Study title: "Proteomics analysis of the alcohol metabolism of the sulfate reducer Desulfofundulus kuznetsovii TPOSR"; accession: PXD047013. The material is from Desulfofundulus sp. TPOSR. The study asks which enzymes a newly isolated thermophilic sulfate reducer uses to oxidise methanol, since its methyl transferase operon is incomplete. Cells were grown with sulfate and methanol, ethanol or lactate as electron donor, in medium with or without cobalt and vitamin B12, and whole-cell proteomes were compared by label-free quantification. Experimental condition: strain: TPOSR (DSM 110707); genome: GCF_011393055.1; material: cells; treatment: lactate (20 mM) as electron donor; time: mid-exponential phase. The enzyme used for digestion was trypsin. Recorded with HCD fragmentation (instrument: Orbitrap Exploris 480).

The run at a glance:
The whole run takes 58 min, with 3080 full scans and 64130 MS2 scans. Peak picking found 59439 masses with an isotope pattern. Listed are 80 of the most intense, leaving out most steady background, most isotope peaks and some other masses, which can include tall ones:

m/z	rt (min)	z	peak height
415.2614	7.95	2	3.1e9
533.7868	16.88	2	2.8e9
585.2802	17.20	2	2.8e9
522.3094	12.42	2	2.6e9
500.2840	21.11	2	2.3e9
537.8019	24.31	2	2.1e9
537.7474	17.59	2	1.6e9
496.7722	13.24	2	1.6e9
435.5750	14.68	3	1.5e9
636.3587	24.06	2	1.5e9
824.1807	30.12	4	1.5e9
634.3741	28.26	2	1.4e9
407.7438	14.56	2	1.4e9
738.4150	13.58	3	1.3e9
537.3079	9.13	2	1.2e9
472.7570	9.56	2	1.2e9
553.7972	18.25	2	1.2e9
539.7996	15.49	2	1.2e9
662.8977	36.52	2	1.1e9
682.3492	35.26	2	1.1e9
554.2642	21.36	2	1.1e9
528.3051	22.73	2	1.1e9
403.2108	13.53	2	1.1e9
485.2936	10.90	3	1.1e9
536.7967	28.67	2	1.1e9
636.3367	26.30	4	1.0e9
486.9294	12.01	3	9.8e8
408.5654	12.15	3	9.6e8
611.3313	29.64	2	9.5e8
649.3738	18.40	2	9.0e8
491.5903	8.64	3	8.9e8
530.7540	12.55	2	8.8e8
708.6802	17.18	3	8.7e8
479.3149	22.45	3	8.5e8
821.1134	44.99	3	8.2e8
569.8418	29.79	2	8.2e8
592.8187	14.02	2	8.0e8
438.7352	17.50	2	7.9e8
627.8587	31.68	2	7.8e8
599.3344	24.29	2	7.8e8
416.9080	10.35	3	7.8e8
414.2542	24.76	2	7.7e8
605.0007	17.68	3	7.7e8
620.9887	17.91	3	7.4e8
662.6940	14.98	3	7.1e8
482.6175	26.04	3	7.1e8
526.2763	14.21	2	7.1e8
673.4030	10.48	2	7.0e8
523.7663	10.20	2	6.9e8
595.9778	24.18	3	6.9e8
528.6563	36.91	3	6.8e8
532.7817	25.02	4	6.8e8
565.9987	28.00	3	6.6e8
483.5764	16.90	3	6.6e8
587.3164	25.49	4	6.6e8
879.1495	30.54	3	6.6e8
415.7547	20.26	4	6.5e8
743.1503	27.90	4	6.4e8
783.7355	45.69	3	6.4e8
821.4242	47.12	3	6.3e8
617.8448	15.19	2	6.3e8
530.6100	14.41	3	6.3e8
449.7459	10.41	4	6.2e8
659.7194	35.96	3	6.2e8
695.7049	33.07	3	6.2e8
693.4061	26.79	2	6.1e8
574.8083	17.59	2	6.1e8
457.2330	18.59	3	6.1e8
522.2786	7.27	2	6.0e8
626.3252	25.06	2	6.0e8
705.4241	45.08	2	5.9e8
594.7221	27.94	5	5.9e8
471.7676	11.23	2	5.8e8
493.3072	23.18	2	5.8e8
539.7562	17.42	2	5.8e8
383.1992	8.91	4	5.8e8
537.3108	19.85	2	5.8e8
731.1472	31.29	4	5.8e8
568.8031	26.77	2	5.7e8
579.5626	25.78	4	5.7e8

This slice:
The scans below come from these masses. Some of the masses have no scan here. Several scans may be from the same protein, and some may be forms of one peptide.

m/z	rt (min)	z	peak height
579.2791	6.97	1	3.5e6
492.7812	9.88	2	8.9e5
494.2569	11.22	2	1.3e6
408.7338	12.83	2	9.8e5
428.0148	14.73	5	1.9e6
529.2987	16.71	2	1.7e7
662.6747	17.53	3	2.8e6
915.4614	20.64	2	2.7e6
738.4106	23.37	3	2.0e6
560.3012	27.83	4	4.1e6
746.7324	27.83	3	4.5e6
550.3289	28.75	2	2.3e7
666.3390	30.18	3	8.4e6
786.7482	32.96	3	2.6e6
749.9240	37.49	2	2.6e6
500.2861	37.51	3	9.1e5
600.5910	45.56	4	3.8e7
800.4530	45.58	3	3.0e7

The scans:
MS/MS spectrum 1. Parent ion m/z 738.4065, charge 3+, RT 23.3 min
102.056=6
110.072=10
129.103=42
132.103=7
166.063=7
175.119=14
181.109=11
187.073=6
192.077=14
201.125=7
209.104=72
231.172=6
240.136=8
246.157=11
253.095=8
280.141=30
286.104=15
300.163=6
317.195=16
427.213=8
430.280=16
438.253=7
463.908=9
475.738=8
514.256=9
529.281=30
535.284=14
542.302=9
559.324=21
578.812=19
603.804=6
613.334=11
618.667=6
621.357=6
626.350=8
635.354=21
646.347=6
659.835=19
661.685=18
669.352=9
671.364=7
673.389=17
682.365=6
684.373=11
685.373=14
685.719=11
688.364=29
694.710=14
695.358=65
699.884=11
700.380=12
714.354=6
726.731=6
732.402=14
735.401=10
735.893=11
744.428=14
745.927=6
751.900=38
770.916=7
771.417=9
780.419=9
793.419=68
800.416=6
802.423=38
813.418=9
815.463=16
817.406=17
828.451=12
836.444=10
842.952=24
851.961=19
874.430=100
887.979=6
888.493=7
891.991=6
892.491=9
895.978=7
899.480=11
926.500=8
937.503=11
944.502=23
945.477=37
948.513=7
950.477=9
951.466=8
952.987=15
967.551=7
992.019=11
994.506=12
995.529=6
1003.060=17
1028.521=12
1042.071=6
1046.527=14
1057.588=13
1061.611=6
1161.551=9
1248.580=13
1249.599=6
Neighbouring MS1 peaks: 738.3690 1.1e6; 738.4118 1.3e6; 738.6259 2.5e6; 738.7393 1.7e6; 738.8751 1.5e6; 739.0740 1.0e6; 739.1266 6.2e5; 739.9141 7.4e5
Best candidate: AHAFSKSAVEKIEAAGGKAEVI
How sure: 0.99
Also possible: n/a
From: Large ribosomal subunit protein uL15 (rplO, A0A1M6G9G5, Desulfofundulus thermosubterraneus)
What each peak is: 102.06 imm E, 110.07 imm H, 132.10 y1, 181.11 a2, 209.10 b2, 231.17 y2, 280.14 b3, 427.21 b4, 578.81 b11(2+), 626.35 b12-H2O(2+), 635.35 b12(2+), 673.39 y7, 699.88 b13(2+), 700.38 b13(2+) M+1, 732.40 precursor-H2O(3+), 735.40 b14(2+), 744.43 y8, 770.92 b15(2+), 771.42 b15(2+) M+1, 800.42 b8, 815.46 y9, 891.99 b18(2+), 892.49 b18(2+) M+1, 899.48 b9, 926.50 y10-H2O, 944.50 y10, 967.55 y19(2+), 992.02 b20(2+), 1003.06 y20(2+), 1028.52 b10, 1057.59 y11
Likely also present: HDKRFEHPTGIAITVSDTAGEEEIAAR (4+, m/z 738.37): 175.12 y1, 246.16 y2, 253.10 b2, 317.20 y3, 430.28 y4, 559.32 y5, 688.36 y6, 817.41 y7, 874.43 y8, 1161.55 y11, 1248.58 y12

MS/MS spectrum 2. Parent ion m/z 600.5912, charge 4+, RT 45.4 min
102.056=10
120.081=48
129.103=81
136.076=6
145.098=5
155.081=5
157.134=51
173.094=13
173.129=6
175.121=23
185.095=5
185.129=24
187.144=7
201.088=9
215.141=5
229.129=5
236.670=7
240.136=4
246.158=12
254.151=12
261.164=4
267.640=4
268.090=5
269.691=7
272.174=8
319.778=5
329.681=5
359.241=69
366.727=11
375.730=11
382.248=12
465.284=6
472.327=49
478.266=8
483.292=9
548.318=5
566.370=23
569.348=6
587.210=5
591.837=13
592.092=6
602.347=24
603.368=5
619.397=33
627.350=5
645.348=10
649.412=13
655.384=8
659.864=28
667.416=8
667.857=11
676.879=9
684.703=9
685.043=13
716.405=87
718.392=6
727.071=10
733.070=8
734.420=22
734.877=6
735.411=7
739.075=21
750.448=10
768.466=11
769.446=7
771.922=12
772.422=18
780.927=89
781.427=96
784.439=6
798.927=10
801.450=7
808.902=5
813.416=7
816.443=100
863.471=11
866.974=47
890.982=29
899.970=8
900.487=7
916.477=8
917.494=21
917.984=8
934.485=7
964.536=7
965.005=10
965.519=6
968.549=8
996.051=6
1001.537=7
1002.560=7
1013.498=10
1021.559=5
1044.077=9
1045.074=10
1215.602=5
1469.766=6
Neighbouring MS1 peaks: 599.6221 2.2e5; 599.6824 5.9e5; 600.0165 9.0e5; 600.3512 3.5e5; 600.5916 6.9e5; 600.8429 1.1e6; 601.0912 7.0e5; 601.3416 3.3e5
Best candidate: AIKPGVTTAELDRLAEDFILAR
How sure: 0.99
Also possible: n/a
From: Methionine aminopeptidase (map, A0A1M6G9T3, Desulfofundulus thermosubterraneus)
What each peak is: 102.06 imm E, 120.08 imm F, 145.10 int(TA-CO), 155.08 int(PG), 157.13 a2, 173.09 int(TA), 175.12 y1, 185.13 b2, 201.09 int(AE), 229.13 y2-NH3, 236.67 y4(2+), 246.16 y2, 254.15 int(PGV), 359.24 y3, 375.73 b8-H2O(2+), 382.25 int(KPGV), 472.33 y4, 566.37 b6, 602.35 y10(2+), 619.40 y5, 649.41 b7-H2O, 659.86 y11(2+), 667.42 b7, 676.88 b13(2+), 716.41 y12(2+), 734.42 y6, 739.08 y20(3+), 750.45 b8-H2O, 768.47 b8, 771.92 y13-H2O(2+), 772.42 y13-NH3(2+), 780.93 y13(2+), 781.43 y13(2+) M+1, 816.44 y14(2+), 863.47 y7, 866.97 y15(2+), 890.98 b17(2+), 916.48 y8-H2O, 917.49 y16(2+), 968.55 b10, 1044.08 y19(2+)

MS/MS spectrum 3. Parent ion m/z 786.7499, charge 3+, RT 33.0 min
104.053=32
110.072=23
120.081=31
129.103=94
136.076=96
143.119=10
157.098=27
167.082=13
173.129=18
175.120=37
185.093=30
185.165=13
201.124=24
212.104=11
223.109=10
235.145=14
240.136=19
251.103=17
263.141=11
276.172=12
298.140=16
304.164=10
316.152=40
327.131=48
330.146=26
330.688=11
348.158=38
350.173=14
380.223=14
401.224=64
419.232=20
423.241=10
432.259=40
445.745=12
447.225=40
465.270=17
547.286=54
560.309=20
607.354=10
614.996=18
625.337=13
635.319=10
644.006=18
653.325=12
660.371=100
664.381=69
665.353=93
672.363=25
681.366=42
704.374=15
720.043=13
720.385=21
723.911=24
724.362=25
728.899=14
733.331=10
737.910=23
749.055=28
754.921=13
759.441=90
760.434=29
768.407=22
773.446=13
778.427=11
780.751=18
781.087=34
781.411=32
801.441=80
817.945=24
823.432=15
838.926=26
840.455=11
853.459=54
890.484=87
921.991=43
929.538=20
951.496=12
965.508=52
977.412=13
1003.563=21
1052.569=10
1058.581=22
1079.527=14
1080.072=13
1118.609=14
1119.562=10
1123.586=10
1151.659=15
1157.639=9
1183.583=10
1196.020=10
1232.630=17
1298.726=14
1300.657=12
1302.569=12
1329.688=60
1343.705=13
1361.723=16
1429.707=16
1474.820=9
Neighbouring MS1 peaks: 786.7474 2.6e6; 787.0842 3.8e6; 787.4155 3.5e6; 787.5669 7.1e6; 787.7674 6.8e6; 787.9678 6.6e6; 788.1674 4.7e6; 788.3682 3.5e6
Best candidate: LSDISHAVQSYVEKHGFSVVR
How sure: 0.99
Also possible: n/a
From: Methionine aminopeptidase (map, A0A1M6G9T3, Desulfofundulus thermosubterraneus)
What each peak is: 110.07 imm H, 120.08 imm F, 136.08 imm Y, 173.13 a2, 175.12 y1, 201.12 b2, 298.14 b3-H2O, 316.15 b3, 350.17 int(SYV), 401.22 y7(2+), 465.27 y8(2+), 607.35 y5, 625.34 a6, 635.32 b6-H2O, 653.33 b6, 664.38 y6, 704.37 y12(2+), 720.04 y19(3+), 724.36 b7, 749.06 y20(3+), 768.41 y13(2+), 780.75 precursor-H2O(3+), 781.09 precursor-H2O(3+) M+1, 801.44 y7, 817.95 y14(2+), 823.43 b8, 838.93 b15-H2O(2+), 853.46 y15(2+), 921.99 y16(2+), 929.54 y8, 951.50 b9, 965.51 y17(2+), 1058.58 y9, 1157.64 y10, 1183.58 b11-H2O, 1300.66 b12, 1429.71 b13

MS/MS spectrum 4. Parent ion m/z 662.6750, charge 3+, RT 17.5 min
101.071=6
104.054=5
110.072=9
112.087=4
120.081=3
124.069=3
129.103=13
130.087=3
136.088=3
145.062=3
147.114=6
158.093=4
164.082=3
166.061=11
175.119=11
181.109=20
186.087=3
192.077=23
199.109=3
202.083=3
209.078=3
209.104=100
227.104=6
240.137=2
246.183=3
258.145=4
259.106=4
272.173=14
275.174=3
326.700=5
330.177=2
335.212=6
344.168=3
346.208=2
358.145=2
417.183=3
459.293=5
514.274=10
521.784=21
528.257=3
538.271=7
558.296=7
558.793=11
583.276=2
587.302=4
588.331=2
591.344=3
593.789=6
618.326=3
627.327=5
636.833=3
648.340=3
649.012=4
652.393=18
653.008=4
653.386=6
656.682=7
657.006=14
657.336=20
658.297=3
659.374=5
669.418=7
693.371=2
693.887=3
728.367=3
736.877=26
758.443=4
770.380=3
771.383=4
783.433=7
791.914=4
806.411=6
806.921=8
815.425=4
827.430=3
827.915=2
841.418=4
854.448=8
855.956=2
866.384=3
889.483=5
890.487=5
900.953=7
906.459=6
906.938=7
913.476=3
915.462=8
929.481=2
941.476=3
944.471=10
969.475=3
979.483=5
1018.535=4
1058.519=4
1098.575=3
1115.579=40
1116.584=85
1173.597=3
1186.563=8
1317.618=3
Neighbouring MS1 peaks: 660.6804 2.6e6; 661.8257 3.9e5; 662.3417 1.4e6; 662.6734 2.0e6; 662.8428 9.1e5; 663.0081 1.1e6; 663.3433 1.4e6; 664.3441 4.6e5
Best candidate: SGGGVRPGFEGGQMPLQRR
How sure: 0.99
Also possible: n/a
From: Large ribosomal subunit protein uL15 (rplO, A0A1M6G9G5, Desulfofundulus thermosubterraneus)
What each peak is: 101.07 imm Q, 104.05 imm M, 112.09 imm R-NH3, 120.08 imm F, 145.06 b2, 158.09 y1-NH3, 175.12 y1, 202.08 b3, 259.11 b4, 326.70 y5-NH3(2+), 335.21 y5(2+), 514.27 b6, 521.78 y9(2+), 593.79 b13(2+), 652.39 y5-NH3, 656.68 precursor-H2O(3+), 657.01 precursor-NH3(3+), 657.34 precursor-NH3(3+) M+1, 669.42 y5, 728.37 y13-NH3(2+), 736.88 y13(2+), 783.43 y6-NH3, 806.41 y14-NH3(2+), 815.43 b9, 855.96 y15-NH3(2+), 906.46 b18(2+), 941.48 y18-NH3(2+), 944.47 b10, 1058.52 b12, 1186.56 b13, 1317.62 b14

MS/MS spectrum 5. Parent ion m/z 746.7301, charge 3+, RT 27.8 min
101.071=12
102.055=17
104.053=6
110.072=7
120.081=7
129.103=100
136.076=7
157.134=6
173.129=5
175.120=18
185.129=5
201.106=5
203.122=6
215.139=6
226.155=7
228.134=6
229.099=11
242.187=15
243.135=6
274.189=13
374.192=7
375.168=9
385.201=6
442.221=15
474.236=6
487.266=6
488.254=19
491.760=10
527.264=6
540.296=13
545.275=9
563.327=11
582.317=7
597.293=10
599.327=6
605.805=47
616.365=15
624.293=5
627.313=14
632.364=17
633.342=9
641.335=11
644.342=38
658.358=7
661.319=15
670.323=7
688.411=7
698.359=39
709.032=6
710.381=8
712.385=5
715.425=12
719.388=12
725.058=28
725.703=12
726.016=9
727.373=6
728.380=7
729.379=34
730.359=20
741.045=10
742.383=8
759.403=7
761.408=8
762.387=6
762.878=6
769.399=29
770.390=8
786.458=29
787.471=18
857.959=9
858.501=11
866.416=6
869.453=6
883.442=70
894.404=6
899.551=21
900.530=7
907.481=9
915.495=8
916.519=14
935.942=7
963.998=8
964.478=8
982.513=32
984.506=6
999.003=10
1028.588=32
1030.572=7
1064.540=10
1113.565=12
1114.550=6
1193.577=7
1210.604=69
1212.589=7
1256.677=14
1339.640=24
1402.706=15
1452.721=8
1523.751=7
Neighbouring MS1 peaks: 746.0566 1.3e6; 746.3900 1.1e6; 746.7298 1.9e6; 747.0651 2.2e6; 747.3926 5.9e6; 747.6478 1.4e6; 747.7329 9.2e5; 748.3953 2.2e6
Best candidate: LKAGMTLAIEPMVNAGTHEVR
How sure: 0.99
Also possible: n/a
From: Methionine aminopeptidase (map, A0A1M6G9T3, Desulfofundulus thermosubterraneus)
What each peak is: 102.06 imm E, 104.05 imm M, 110.07 imm H, 157.13 int(LA-CO), 175.12 y1, 185.13 int(LA), 201.11 int(PM-CO), 215.14 int(TL), 229.10 int(PM), 242.19 b2, 243.14 int(IE), 274.19 y2, 385.20 y7(2+), 442.22 y8(2+), 491.76 y9(2+), 540.30 y4, 563.33 b11(2+), 597.29 y11-NH3(2+), 605.81 y11(2+), 641.34 y5, 661.32 y12-H2O(2+), 670.32 y12(2+), 698.36 y6, 709.03 y20(3+), 715.43 b7, 741.05 precursor-NH3(3+), 762.39 y14(2+), 769.40 y7, 786.46 b8, 866.42 y8-NH3, 869.45 y16(2+), 883.44 y8, 899.55 b9, 982.51 y9, 999.00 y19(2+), 1028.59 b10, 1113.57 y10, 1193.58 y11-NH3, 1210.60 y11, 1256.68 b12, 1339.64 y12, 1452.72 y13, 1523.75 y14

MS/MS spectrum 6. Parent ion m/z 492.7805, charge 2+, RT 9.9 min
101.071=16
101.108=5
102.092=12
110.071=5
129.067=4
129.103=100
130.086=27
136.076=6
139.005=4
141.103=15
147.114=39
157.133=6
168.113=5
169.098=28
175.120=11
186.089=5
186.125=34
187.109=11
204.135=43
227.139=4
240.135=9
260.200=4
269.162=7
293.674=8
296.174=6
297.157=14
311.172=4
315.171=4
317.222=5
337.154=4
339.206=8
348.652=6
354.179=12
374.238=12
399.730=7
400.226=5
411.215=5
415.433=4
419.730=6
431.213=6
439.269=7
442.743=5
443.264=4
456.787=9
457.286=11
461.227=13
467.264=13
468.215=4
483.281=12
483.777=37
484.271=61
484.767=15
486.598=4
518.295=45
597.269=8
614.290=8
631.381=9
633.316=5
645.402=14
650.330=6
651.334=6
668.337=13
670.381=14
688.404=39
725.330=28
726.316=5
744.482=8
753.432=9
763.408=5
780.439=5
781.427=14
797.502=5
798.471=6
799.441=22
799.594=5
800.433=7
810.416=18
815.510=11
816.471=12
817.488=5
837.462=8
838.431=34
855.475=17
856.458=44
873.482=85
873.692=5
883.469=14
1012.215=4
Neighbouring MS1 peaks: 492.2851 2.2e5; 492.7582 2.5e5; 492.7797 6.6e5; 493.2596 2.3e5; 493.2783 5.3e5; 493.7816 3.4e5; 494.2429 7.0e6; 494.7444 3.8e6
Best candidate: KGQ[Ammonia-loss]GIGSGLGK
How sure: 0.70
Also possible: n/a
From: Large ribosomal subunit protein uL15 (rplO, A0A1M6G9G5, Desulfofundulus thermosubterraneus), if the peptide is right
What each peak is: 101.11 a1, 129.10 y1-H2O, 130.09 y1-NH3, 147.11 y1, 168.11 b2-H2O, 169.10 b2-NH3, 186.13 b2, 187.11 y2-NH3, 204.14 y2, 269.16 a3, 297.16 b3, 315.17 int(GIGS), 317.22 y3, 337.15 b4-NH3, 354.18 b4, 374.24 y4, 400.23 y9(2+), 411.22 b10-NH3(2+), 419.73 b10(2+), 439.27 a5, 443.26 y5-H2O, 467.26 b5, 483.78 precursor-H2O(2+), 484.27 precursor-NH3(2+), 518.30 y6, 631.38 y7, 650.33 b8-H2O, 668.34 b8, 688.40 y8, 753.43 a9, 763.41 b9-H2O, 781.43 b9, 799.44 y9, 856.46 y10

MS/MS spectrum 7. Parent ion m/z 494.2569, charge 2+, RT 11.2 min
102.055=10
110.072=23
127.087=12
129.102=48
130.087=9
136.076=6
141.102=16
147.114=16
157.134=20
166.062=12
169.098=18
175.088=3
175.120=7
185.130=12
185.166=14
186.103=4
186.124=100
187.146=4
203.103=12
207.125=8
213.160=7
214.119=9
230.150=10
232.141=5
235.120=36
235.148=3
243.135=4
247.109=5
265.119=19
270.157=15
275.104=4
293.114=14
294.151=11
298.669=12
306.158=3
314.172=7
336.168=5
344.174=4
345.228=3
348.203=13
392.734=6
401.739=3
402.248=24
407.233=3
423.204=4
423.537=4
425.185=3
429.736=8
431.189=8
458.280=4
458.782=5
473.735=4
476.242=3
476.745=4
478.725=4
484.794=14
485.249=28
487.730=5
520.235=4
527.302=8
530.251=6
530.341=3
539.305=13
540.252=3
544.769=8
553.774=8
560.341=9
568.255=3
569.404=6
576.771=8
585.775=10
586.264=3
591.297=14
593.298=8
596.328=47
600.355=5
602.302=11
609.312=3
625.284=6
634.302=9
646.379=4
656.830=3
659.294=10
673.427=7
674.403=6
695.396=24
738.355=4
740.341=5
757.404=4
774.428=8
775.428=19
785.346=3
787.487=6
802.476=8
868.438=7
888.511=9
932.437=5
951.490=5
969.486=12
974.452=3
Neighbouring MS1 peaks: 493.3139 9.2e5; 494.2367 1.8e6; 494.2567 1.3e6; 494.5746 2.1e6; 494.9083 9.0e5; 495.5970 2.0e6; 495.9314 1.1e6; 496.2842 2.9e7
Best candidate: EYVGHGIGR
How sure: 0.99
Also possible: n/a
From: Methionine aminopeptidase (map, A0A1M6G9T3, Desulfofundulus thermosubterraneus)
What each peak is: 102.06 a1, 110.07 imm H, 136.08 imm Y, 175.12 y1, 232.14 y2, 265.12 a2, 270.16 y5(2+), 275.10 b2-H2O, 293.11 b2, 298.67 y6(2+), 345.23 y3, 348.20 y7(2+), 402.25 y4, 429.74 y8(2+), 431.19 b4-H2O, 485.25 precursor-H2O(2+), 539.31 y5, 568.26 b5-H2O, 586.26 b5, 596.33 y6, 625.28 b6-H2O, 695.40 y7, 738.36 b7-H2O

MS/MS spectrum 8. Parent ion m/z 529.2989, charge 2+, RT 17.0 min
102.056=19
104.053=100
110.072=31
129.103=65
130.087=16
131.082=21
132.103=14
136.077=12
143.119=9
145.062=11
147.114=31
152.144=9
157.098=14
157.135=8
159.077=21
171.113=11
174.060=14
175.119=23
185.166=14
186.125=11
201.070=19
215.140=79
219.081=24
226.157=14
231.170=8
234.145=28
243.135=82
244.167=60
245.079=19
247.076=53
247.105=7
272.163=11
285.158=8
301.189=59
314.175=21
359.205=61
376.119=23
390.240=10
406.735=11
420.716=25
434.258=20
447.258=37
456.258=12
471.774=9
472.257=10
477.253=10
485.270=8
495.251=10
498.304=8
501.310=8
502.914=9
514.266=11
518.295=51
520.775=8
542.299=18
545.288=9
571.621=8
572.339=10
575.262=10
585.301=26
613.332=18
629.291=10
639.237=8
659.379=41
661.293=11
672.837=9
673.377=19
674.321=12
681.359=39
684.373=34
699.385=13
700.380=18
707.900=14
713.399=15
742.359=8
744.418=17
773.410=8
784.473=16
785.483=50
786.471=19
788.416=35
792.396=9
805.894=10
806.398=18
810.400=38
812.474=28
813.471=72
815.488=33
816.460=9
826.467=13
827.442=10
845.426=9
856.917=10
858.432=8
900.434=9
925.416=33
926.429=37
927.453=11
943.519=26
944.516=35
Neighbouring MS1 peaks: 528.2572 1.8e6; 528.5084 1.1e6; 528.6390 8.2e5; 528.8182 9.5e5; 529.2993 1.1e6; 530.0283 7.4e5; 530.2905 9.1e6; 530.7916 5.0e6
Best candidate: IEAAGGKAEVI
How sure: 0.40
Also possible: n/a
From: Large ribosomal subunit protein uL15 (rplO, A0A1M6G9G5, Desulfofundulus thermosubterraneus), if the peptide is right
What each peak is: 102.06 imm E, 132.10 y1, 215.14 a2, 231.17 y2, 243.14 b2, 314.18 b3, 520.78 precursor-NH3(2+), 673.38 y7, 681.36 b8-NH3, 744.42 y8, 810.40 b9-NH3, 827.44 b9, 944.52 y10
Likely also present: SALESASLPGK (2+, m/z 530.29): 147.11 y1, 159.08 b2, 272.16 b3, 301.19 y3, 572.34 y6, 659.38 y7, 788.42 y8

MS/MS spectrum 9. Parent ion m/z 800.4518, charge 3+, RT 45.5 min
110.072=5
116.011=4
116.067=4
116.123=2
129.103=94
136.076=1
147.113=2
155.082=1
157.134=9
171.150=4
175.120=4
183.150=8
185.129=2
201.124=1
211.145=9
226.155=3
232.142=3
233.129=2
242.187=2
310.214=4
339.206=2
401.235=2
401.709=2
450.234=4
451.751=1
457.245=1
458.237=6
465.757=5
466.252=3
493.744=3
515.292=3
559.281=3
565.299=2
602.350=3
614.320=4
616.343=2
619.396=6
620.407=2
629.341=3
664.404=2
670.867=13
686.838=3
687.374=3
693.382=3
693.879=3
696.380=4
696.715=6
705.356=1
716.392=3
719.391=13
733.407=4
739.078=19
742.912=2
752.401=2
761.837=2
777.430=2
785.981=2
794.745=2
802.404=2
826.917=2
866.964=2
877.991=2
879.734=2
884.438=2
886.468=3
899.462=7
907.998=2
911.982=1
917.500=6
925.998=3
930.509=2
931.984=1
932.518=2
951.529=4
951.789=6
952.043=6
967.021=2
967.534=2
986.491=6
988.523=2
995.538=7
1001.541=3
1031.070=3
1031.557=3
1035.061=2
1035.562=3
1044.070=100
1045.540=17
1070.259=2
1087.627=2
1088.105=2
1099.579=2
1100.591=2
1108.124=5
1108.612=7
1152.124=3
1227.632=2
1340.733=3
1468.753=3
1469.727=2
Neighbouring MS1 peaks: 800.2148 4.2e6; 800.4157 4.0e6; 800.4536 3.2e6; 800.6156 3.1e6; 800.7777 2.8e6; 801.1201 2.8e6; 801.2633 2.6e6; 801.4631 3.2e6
Same neutral mass as scan 2, at another charge and at about the same time. The peaks in common include scan 2's y1, y5, y10(2+), y12(2+), y15(2+), y16(2+), y19(2+) and y20(3+).
Best candidate: AIKPGVTTAELDRLAEDFILAR
How sure: 0.90
Also possible: n/a
From: Methionine aminopeptidase (map, A0A1M6G9T3, Desulfofundulus thermosubterraneus)
What each peak is: 157.13 a2, 175.12 y1, 185.13 b2, 515.29 y9-H2O(2+), 602.35 y10(2+), 619.40 y5, 696.38 y19(3+), 696.72 y19(3+) M+1, 716.39 y12(2+), 739.08 y20(3+), 866.96 y15(2+), 917.50 y16(2+), 951.53 b10-NH3, 967.02 y17(2+), 995.54 y18(2+), 1035.06 y19-H2O(2+), 1035.56 y19-NH3(2+), 1044.07 y19(2+), 1099.58 y20-NH3(2+), 1108.12 y20(2+)

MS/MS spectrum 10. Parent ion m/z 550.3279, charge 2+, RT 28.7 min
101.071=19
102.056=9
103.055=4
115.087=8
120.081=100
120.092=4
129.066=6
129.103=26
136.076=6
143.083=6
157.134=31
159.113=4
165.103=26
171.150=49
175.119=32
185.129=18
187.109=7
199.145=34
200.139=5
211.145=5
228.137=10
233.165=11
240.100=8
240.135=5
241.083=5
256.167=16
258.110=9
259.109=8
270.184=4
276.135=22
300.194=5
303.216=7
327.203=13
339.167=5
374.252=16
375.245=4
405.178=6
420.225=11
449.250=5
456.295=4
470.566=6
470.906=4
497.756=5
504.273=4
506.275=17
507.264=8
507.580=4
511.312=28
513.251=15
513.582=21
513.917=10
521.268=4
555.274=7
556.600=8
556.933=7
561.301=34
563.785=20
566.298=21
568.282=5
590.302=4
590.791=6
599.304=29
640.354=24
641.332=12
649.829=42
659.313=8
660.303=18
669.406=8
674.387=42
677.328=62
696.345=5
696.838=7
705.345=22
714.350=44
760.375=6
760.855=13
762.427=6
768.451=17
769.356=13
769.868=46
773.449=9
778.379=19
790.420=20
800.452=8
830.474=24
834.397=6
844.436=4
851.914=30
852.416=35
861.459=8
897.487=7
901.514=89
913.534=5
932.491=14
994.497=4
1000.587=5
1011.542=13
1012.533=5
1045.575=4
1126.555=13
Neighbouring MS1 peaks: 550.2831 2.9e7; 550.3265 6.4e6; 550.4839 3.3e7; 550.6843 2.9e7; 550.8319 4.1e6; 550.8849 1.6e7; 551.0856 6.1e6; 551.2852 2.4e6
Best candidate: VVAGVLGELSR
How sure: 0.99
Also possible: n/a
From: Methionine aminopeptidase (map, A0A1M6G9T3, Desulfofundulus thermosubterraneus)
What each peak is: 102.06 imm E, 171.15 a2, 175.12 y1, 199.15 b2, 228.14 int(VAG), 270.18 b3, 327.20 b4, 504.27 y4, 561.30 y5, 674.39 y6, 773.45 y7, 830.47 y8, 901.51 y9, 1000.59 y10
Likely also present: KAGYEQIAAIFQETADNEKEHAKR (5+, m/z 550.28): 200.14 b2, 303.22 y2, 374.25 y3, 420.23 b4, 511.31 y4, 640.35 y5, 677.33 b6, 768.45 y6, 897.49 y7, 932.49 b9, 1011.54 y8, 1045.58 b10

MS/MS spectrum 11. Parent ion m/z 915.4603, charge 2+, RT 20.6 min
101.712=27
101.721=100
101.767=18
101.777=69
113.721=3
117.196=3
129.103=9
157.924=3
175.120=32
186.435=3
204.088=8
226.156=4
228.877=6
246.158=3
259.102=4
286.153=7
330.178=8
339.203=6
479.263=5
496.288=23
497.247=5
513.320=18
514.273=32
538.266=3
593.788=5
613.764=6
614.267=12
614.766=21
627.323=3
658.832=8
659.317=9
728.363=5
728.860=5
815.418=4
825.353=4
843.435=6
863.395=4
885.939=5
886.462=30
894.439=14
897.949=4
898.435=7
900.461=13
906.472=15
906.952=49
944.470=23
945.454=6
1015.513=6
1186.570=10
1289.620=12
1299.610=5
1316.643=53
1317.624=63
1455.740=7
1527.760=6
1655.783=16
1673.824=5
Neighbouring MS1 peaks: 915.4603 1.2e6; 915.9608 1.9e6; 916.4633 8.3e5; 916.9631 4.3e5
Relative to scan 4, the neutral mass is about 156.10 Da lighter. Recurring here: scan 4's b4, b6, b9, b10, b13, b13(2+), b14 and y1. Shifted by that mass, divided by the ion's charge: scan 4's y5 to 513.32 (y4 here), y13(2+) to 658.83 (y12(2+) here).
Best candidate: SGGGVRPGFEGGQMPLQR
How sure: 0.99
Also possible: n/a
From: Large ribosomal subunit protein uL15 (rplO, A0A1M6G9G5, Desulfofundulus thermosubterraneus)
What each peak is: 175.12 y1, 259.10 b4, 286.15 y2-NH3, 339.20 int(PLQ), 496.29 y4-NH3, 497.25 b6-NH3, 513.32 y4, 514.27 b6, 593.79 b13(2+), 627.32 y5-NH3, 658.83 y12(2+), 659.32 b14(2+), 728.36 y13-NH3(2+), 728.86 y13-NH3(2+) M+1, 815.42 b9, 843.44 y16(2+), 886.46 y8, 906.47 precursor-H2O(2+), 906.95 precursor-NH3(2+), 944.47 b10, 1015.51 y9, 1186.57 b13, 1289.62 a14, 1299.61 b14-H2O, 1316.64 y12, 1317.62 b14, 1455.74 y13-NH3, 1527.76 b16, 1655.78 b17

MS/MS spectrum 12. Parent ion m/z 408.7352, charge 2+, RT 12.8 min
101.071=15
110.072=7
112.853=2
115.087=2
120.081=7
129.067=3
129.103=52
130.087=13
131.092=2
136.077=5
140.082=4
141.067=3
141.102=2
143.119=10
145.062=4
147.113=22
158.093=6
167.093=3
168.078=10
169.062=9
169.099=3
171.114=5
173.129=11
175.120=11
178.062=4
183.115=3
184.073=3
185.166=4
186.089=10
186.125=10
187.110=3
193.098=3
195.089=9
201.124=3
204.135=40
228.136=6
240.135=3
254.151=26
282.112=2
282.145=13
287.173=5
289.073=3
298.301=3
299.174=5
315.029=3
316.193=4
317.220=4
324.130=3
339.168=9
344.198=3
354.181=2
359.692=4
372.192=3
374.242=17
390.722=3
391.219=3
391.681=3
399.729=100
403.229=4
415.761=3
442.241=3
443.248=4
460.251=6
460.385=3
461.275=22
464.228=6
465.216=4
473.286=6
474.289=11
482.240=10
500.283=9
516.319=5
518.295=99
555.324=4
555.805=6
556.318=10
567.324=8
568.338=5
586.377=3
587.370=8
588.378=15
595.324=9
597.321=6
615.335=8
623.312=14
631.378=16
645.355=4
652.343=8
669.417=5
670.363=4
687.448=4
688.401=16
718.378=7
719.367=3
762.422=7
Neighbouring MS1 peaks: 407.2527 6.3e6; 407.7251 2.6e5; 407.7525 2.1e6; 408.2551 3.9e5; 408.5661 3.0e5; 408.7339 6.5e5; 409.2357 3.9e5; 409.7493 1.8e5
Best candidate: QGIGSGLGK
How sure: 0.99
Also possible: n/a
From: Large ribosomal subunit protein uL15 (rplO, A0A1M6G9G5, Desulfofundulus thermosubterraneus)
What each peak is: 101.07 a1, 129.10 y1-H2O, 130.09 y1-NH3, 143.12 int(GI-CO), 145.06 int(GS), 147.11 y1, 158.09 a2, 168.08 b2-H2O, 169.06 b2-NH3, 171.11 int(GI), 186.09 b2, 186.13 y2-H2O, 187.11 y2-NH3, 204.14 y2, 228.14 int(GIG), 282.15 b3-NH3, 299.17 b3, 316.19 y7(2+), 317.22 y3, 339.17 b4-NH3, 374.24 y4, 399.73 precursor-H2O(2+), 461.28 y5, 482.24 b6-H2O, 500.28 y6-H2O, 518.30 y6, 595.32 b7-H2O, 631.38 y7, 652.34 b8-H2O, 670.36 b8, 688.40 y8

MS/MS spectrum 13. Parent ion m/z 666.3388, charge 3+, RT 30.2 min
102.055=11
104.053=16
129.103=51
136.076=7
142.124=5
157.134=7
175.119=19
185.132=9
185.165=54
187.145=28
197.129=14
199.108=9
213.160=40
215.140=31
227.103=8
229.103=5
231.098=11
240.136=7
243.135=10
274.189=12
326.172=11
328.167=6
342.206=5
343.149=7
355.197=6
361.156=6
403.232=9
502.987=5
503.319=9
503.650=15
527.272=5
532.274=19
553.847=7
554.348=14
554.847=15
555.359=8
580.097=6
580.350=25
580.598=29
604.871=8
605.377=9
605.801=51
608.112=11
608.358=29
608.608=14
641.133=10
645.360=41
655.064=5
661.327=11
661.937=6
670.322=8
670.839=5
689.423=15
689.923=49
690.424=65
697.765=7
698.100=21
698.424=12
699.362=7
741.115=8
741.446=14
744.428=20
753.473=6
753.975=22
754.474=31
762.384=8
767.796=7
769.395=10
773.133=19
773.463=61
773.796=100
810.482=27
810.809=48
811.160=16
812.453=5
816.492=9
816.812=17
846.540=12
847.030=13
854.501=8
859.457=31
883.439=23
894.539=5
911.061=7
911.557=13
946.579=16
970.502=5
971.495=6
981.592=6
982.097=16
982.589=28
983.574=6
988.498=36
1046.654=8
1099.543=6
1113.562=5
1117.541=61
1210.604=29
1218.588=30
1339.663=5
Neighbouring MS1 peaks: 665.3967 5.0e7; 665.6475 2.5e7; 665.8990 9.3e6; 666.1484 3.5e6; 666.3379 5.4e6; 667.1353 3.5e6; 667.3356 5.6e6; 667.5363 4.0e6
Compared with scan 5, the neutral mass is about 241.17 Da lighter. Recurring here: scan 5's y7, y8, y10, y11, y11(2+), y12, y12(2+) and y14(2+).
Best candidate: AGMTLAIEPMVNAGTHEVR
How sure: 0.90
Also possible: n/a
From: Methionine aminopeptidase (map, A0A1M6G9T3, Desulfofundulus thermosubterraneus)
What each peak is: 102.06 imm E, 104.05 imm M, 175.12 y1, 274.19 y2, 343.15 b4-H2O, 361.16 b4, 403.23 y3, 527.27 b6-H2O, 605.80 y11(2+), 661.33 y12-H2O(2+), 670.32 y12(2+), 762.38 y14(2+), 769.40 y7, 883.44 y8, 1113.56 y10, 1210.60 y11, 1339.66 y12

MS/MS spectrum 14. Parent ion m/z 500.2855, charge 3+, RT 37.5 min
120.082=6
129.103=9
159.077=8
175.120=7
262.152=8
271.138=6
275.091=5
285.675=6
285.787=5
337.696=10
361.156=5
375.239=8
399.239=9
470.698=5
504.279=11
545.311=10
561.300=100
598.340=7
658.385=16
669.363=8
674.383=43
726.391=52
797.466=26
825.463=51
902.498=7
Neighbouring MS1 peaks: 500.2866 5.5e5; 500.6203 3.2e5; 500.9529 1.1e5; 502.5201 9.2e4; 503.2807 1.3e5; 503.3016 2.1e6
Compared with scan 10, this peptide measures about 399.19 Da heavier. Recurring here: scan 10's y1, y4, y5 and y6. Shifted by that mass: that scan's b2 to 598.34 (b6 here), b3 to 669.36 (b7 here), b4 to 726.39 (b8 here).
Best candidate: DAGRVVAGVLGELSR
How sure: 0.99
Also possible: n/a
From: Methionine aminopeptidase (map, A0A1M6G9T3, Desulfofundulus thermosubterraneus)
What each peak is: 159.08 a2, 175.12 y1, 262.15 y2, 337.70 y6(2+), 375.24 y3, 504.28 y4, 561.30 y5, 598.34 b6, 669.36 b7, 674.38 y6, 726.39 b8, 797.47 a9, 825.46 b9

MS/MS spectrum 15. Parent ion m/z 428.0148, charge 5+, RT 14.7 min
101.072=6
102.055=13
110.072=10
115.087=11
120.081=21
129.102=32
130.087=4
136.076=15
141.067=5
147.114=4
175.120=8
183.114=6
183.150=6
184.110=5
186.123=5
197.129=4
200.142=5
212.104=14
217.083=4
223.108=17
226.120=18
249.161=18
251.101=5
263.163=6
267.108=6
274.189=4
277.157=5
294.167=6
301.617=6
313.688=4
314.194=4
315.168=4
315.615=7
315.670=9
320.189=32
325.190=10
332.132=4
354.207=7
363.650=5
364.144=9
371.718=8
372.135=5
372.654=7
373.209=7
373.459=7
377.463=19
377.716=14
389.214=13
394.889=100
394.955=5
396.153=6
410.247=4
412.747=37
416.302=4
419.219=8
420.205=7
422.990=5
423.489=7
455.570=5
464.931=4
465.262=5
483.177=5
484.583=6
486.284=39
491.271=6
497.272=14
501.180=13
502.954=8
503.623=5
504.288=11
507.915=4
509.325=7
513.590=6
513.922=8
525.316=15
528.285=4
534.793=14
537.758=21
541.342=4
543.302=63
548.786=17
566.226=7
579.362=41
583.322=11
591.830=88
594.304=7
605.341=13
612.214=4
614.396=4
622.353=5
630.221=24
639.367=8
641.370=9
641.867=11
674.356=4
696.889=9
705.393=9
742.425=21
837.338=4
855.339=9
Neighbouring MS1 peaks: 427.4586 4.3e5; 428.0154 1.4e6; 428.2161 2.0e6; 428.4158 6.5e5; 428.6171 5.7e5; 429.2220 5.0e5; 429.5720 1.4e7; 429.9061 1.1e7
Best candidate: SM[Oxidation]HEEPQVPNFGKPGRGPR
How sure: 0.99
Also possible: n/a
From: Methionine aminopeptidase (map, A0A1M6G9T3, Desulfofundulus thermosubterraneus)
What each peak is: 101.07 imm Q, 102.06 imm E, 110.07 imm H, 120.08 imm F, 175.12 y1, 184.11 int(PN-CO), 186.12 int(GK), 197.13 int(VP), 212.10 int(PN), 226.12 int(PQ), 267.11 int(HE), 315.62 b5(2+), 320.19 y6(2+), 325.19 int(PQV), 364.14 b6(2+), 372.14 b3, 394.89 y11(3+), 396.15 int(HEE), 412.75 y8(2+), 465.26 int(PGRGP), 486.28 y9(2+), 501.18 b4, 502.95 y14(3+), 534.79 y10-NH3(2+), 543.30 y10(2+), 566.23 b5-CH4SO, 583.32 y11-NH3(2+), 591.83 y11(2+), 612.21 b5-H2O, 622.35 y6-NH3, 630.22 b5, 639.37 y6, 641.37 y12(2+), 641.87 y12(2+) M+1, 696.89 y13-NH3(2+), 705.39 y13(2+), 855.34 b7

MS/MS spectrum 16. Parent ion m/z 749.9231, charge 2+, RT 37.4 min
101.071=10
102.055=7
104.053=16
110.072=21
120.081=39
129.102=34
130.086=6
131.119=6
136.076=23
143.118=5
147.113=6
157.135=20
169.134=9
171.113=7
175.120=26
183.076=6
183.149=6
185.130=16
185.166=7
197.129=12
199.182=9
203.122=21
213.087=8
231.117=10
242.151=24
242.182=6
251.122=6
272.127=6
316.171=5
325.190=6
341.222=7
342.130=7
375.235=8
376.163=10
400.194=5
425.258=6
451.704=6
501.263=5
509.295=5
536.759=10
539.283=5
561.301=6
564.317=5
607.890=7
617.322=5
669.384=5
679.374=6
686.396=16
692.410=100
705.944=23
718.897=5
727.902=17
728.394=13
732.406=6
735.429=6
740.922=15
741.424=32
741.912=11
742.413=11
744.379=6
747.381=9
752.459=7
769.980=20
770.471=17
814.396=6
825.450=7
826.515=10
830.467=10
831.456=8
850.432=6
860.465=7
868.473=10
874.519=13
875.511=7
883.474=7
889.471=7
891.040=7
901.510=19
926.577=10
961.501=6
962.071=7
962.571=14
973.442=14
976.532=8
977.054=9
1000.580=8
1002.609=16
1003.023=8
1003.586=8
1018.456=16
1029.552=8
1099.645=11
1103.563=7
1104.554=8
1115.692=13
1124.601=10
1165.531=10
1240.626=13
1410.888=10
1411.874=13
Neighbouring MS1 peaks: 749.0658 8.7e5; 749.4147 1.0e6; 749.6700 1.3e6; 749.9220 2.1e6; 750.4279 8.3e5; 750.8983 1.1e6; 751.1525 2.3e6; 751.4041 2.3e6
The same neutral mass as scan 14, at another charge and at about the same time. Recurring here: scan 14's b9, y1, y3 and y5.
Best candidate: DAGRVVAGVLGELSR
How sure: 0.99
Also possible: n/a
From: Methionine aminopeptidase (map, A0A1M6G9T3, Desulfofundulus thermosubterraneus)
What each peak is: 102.06 imm E, 175.12 y1, 375.24 y3, 400.19 b4, 561.30 y5, 692.41 y14(2+), 740.92 precursor-H2O(2+), 825.45 b9, 830.47 y8, 901.51 y9, 1000.58 y10, 1099.65 y11, 1124.60 b12

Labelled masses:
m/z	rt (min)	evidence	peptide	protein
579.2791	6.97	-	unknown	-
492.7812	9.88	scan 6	KGQ[Ammonia-loss]GIGSGLGK (uncertain)	rplO, if the peptide is right
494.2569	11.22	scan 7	EYVGHGIGR	map
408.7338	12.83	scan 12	QGIGSGLGK	rplO
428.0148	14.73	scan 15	SM[Oxidation]HEEPQVPNFGKPGRGPR	map
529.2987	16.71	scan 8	IEAAGGKAEVI (only a guess)	rplO, if the peptide is right
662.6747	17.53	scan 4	SGGGVRPGFEGGQMPLQRR	rplO
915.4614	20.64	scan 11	SGGGVRPGFEGGQMPLQR	rplO
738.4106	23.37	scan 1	AHAFSKSAVEKIEAAGGKAEVI	rplO
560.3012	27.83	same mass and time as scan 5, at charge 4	LKAGMTLAIEPMVNAGTHEVR	map
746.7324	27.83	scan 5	LKAGMTLAIEPMVNAGTHEVR	map
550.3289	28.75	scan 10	VVAGVLGELSR	map
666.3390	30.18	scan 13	AGMTLAIEPMVNAGTHEVR	map
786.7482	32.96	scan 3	LSDISHAVQSYVEKHGFSVVR	map
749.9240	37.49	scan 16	DAGRVVAGVLGELSR	map
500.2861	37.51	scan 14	DAGRVVAGVLGELSR	map
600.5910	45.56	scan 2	AIKPGVTTAELDRLAEDFILAR	map
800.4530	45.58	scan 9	AIKPGVTTAELDRLAEDFILAR	map

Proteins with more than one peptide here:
- Scans 1, 4, 11 and 12: 4 peptides of Large ribosomal subunit protein uL15 (rplO, A0A1M6G9G5, Desulfofundulus thermosubterraneus). These scans cover residues 22-30, 43-61 and 127-148 of its 148 residues. Scans 6 and 8 may belong here too.
- Scans 2, 3, 5, 7, 9, 10, 13, 14, 15 and 16: 8 peptides of Methionine aminopeptidase (map, A0A1M6G9T3, Desulfofundulus thermosubterraneus). These scans cover residues 15-51 and 143-212 of its 248 residues.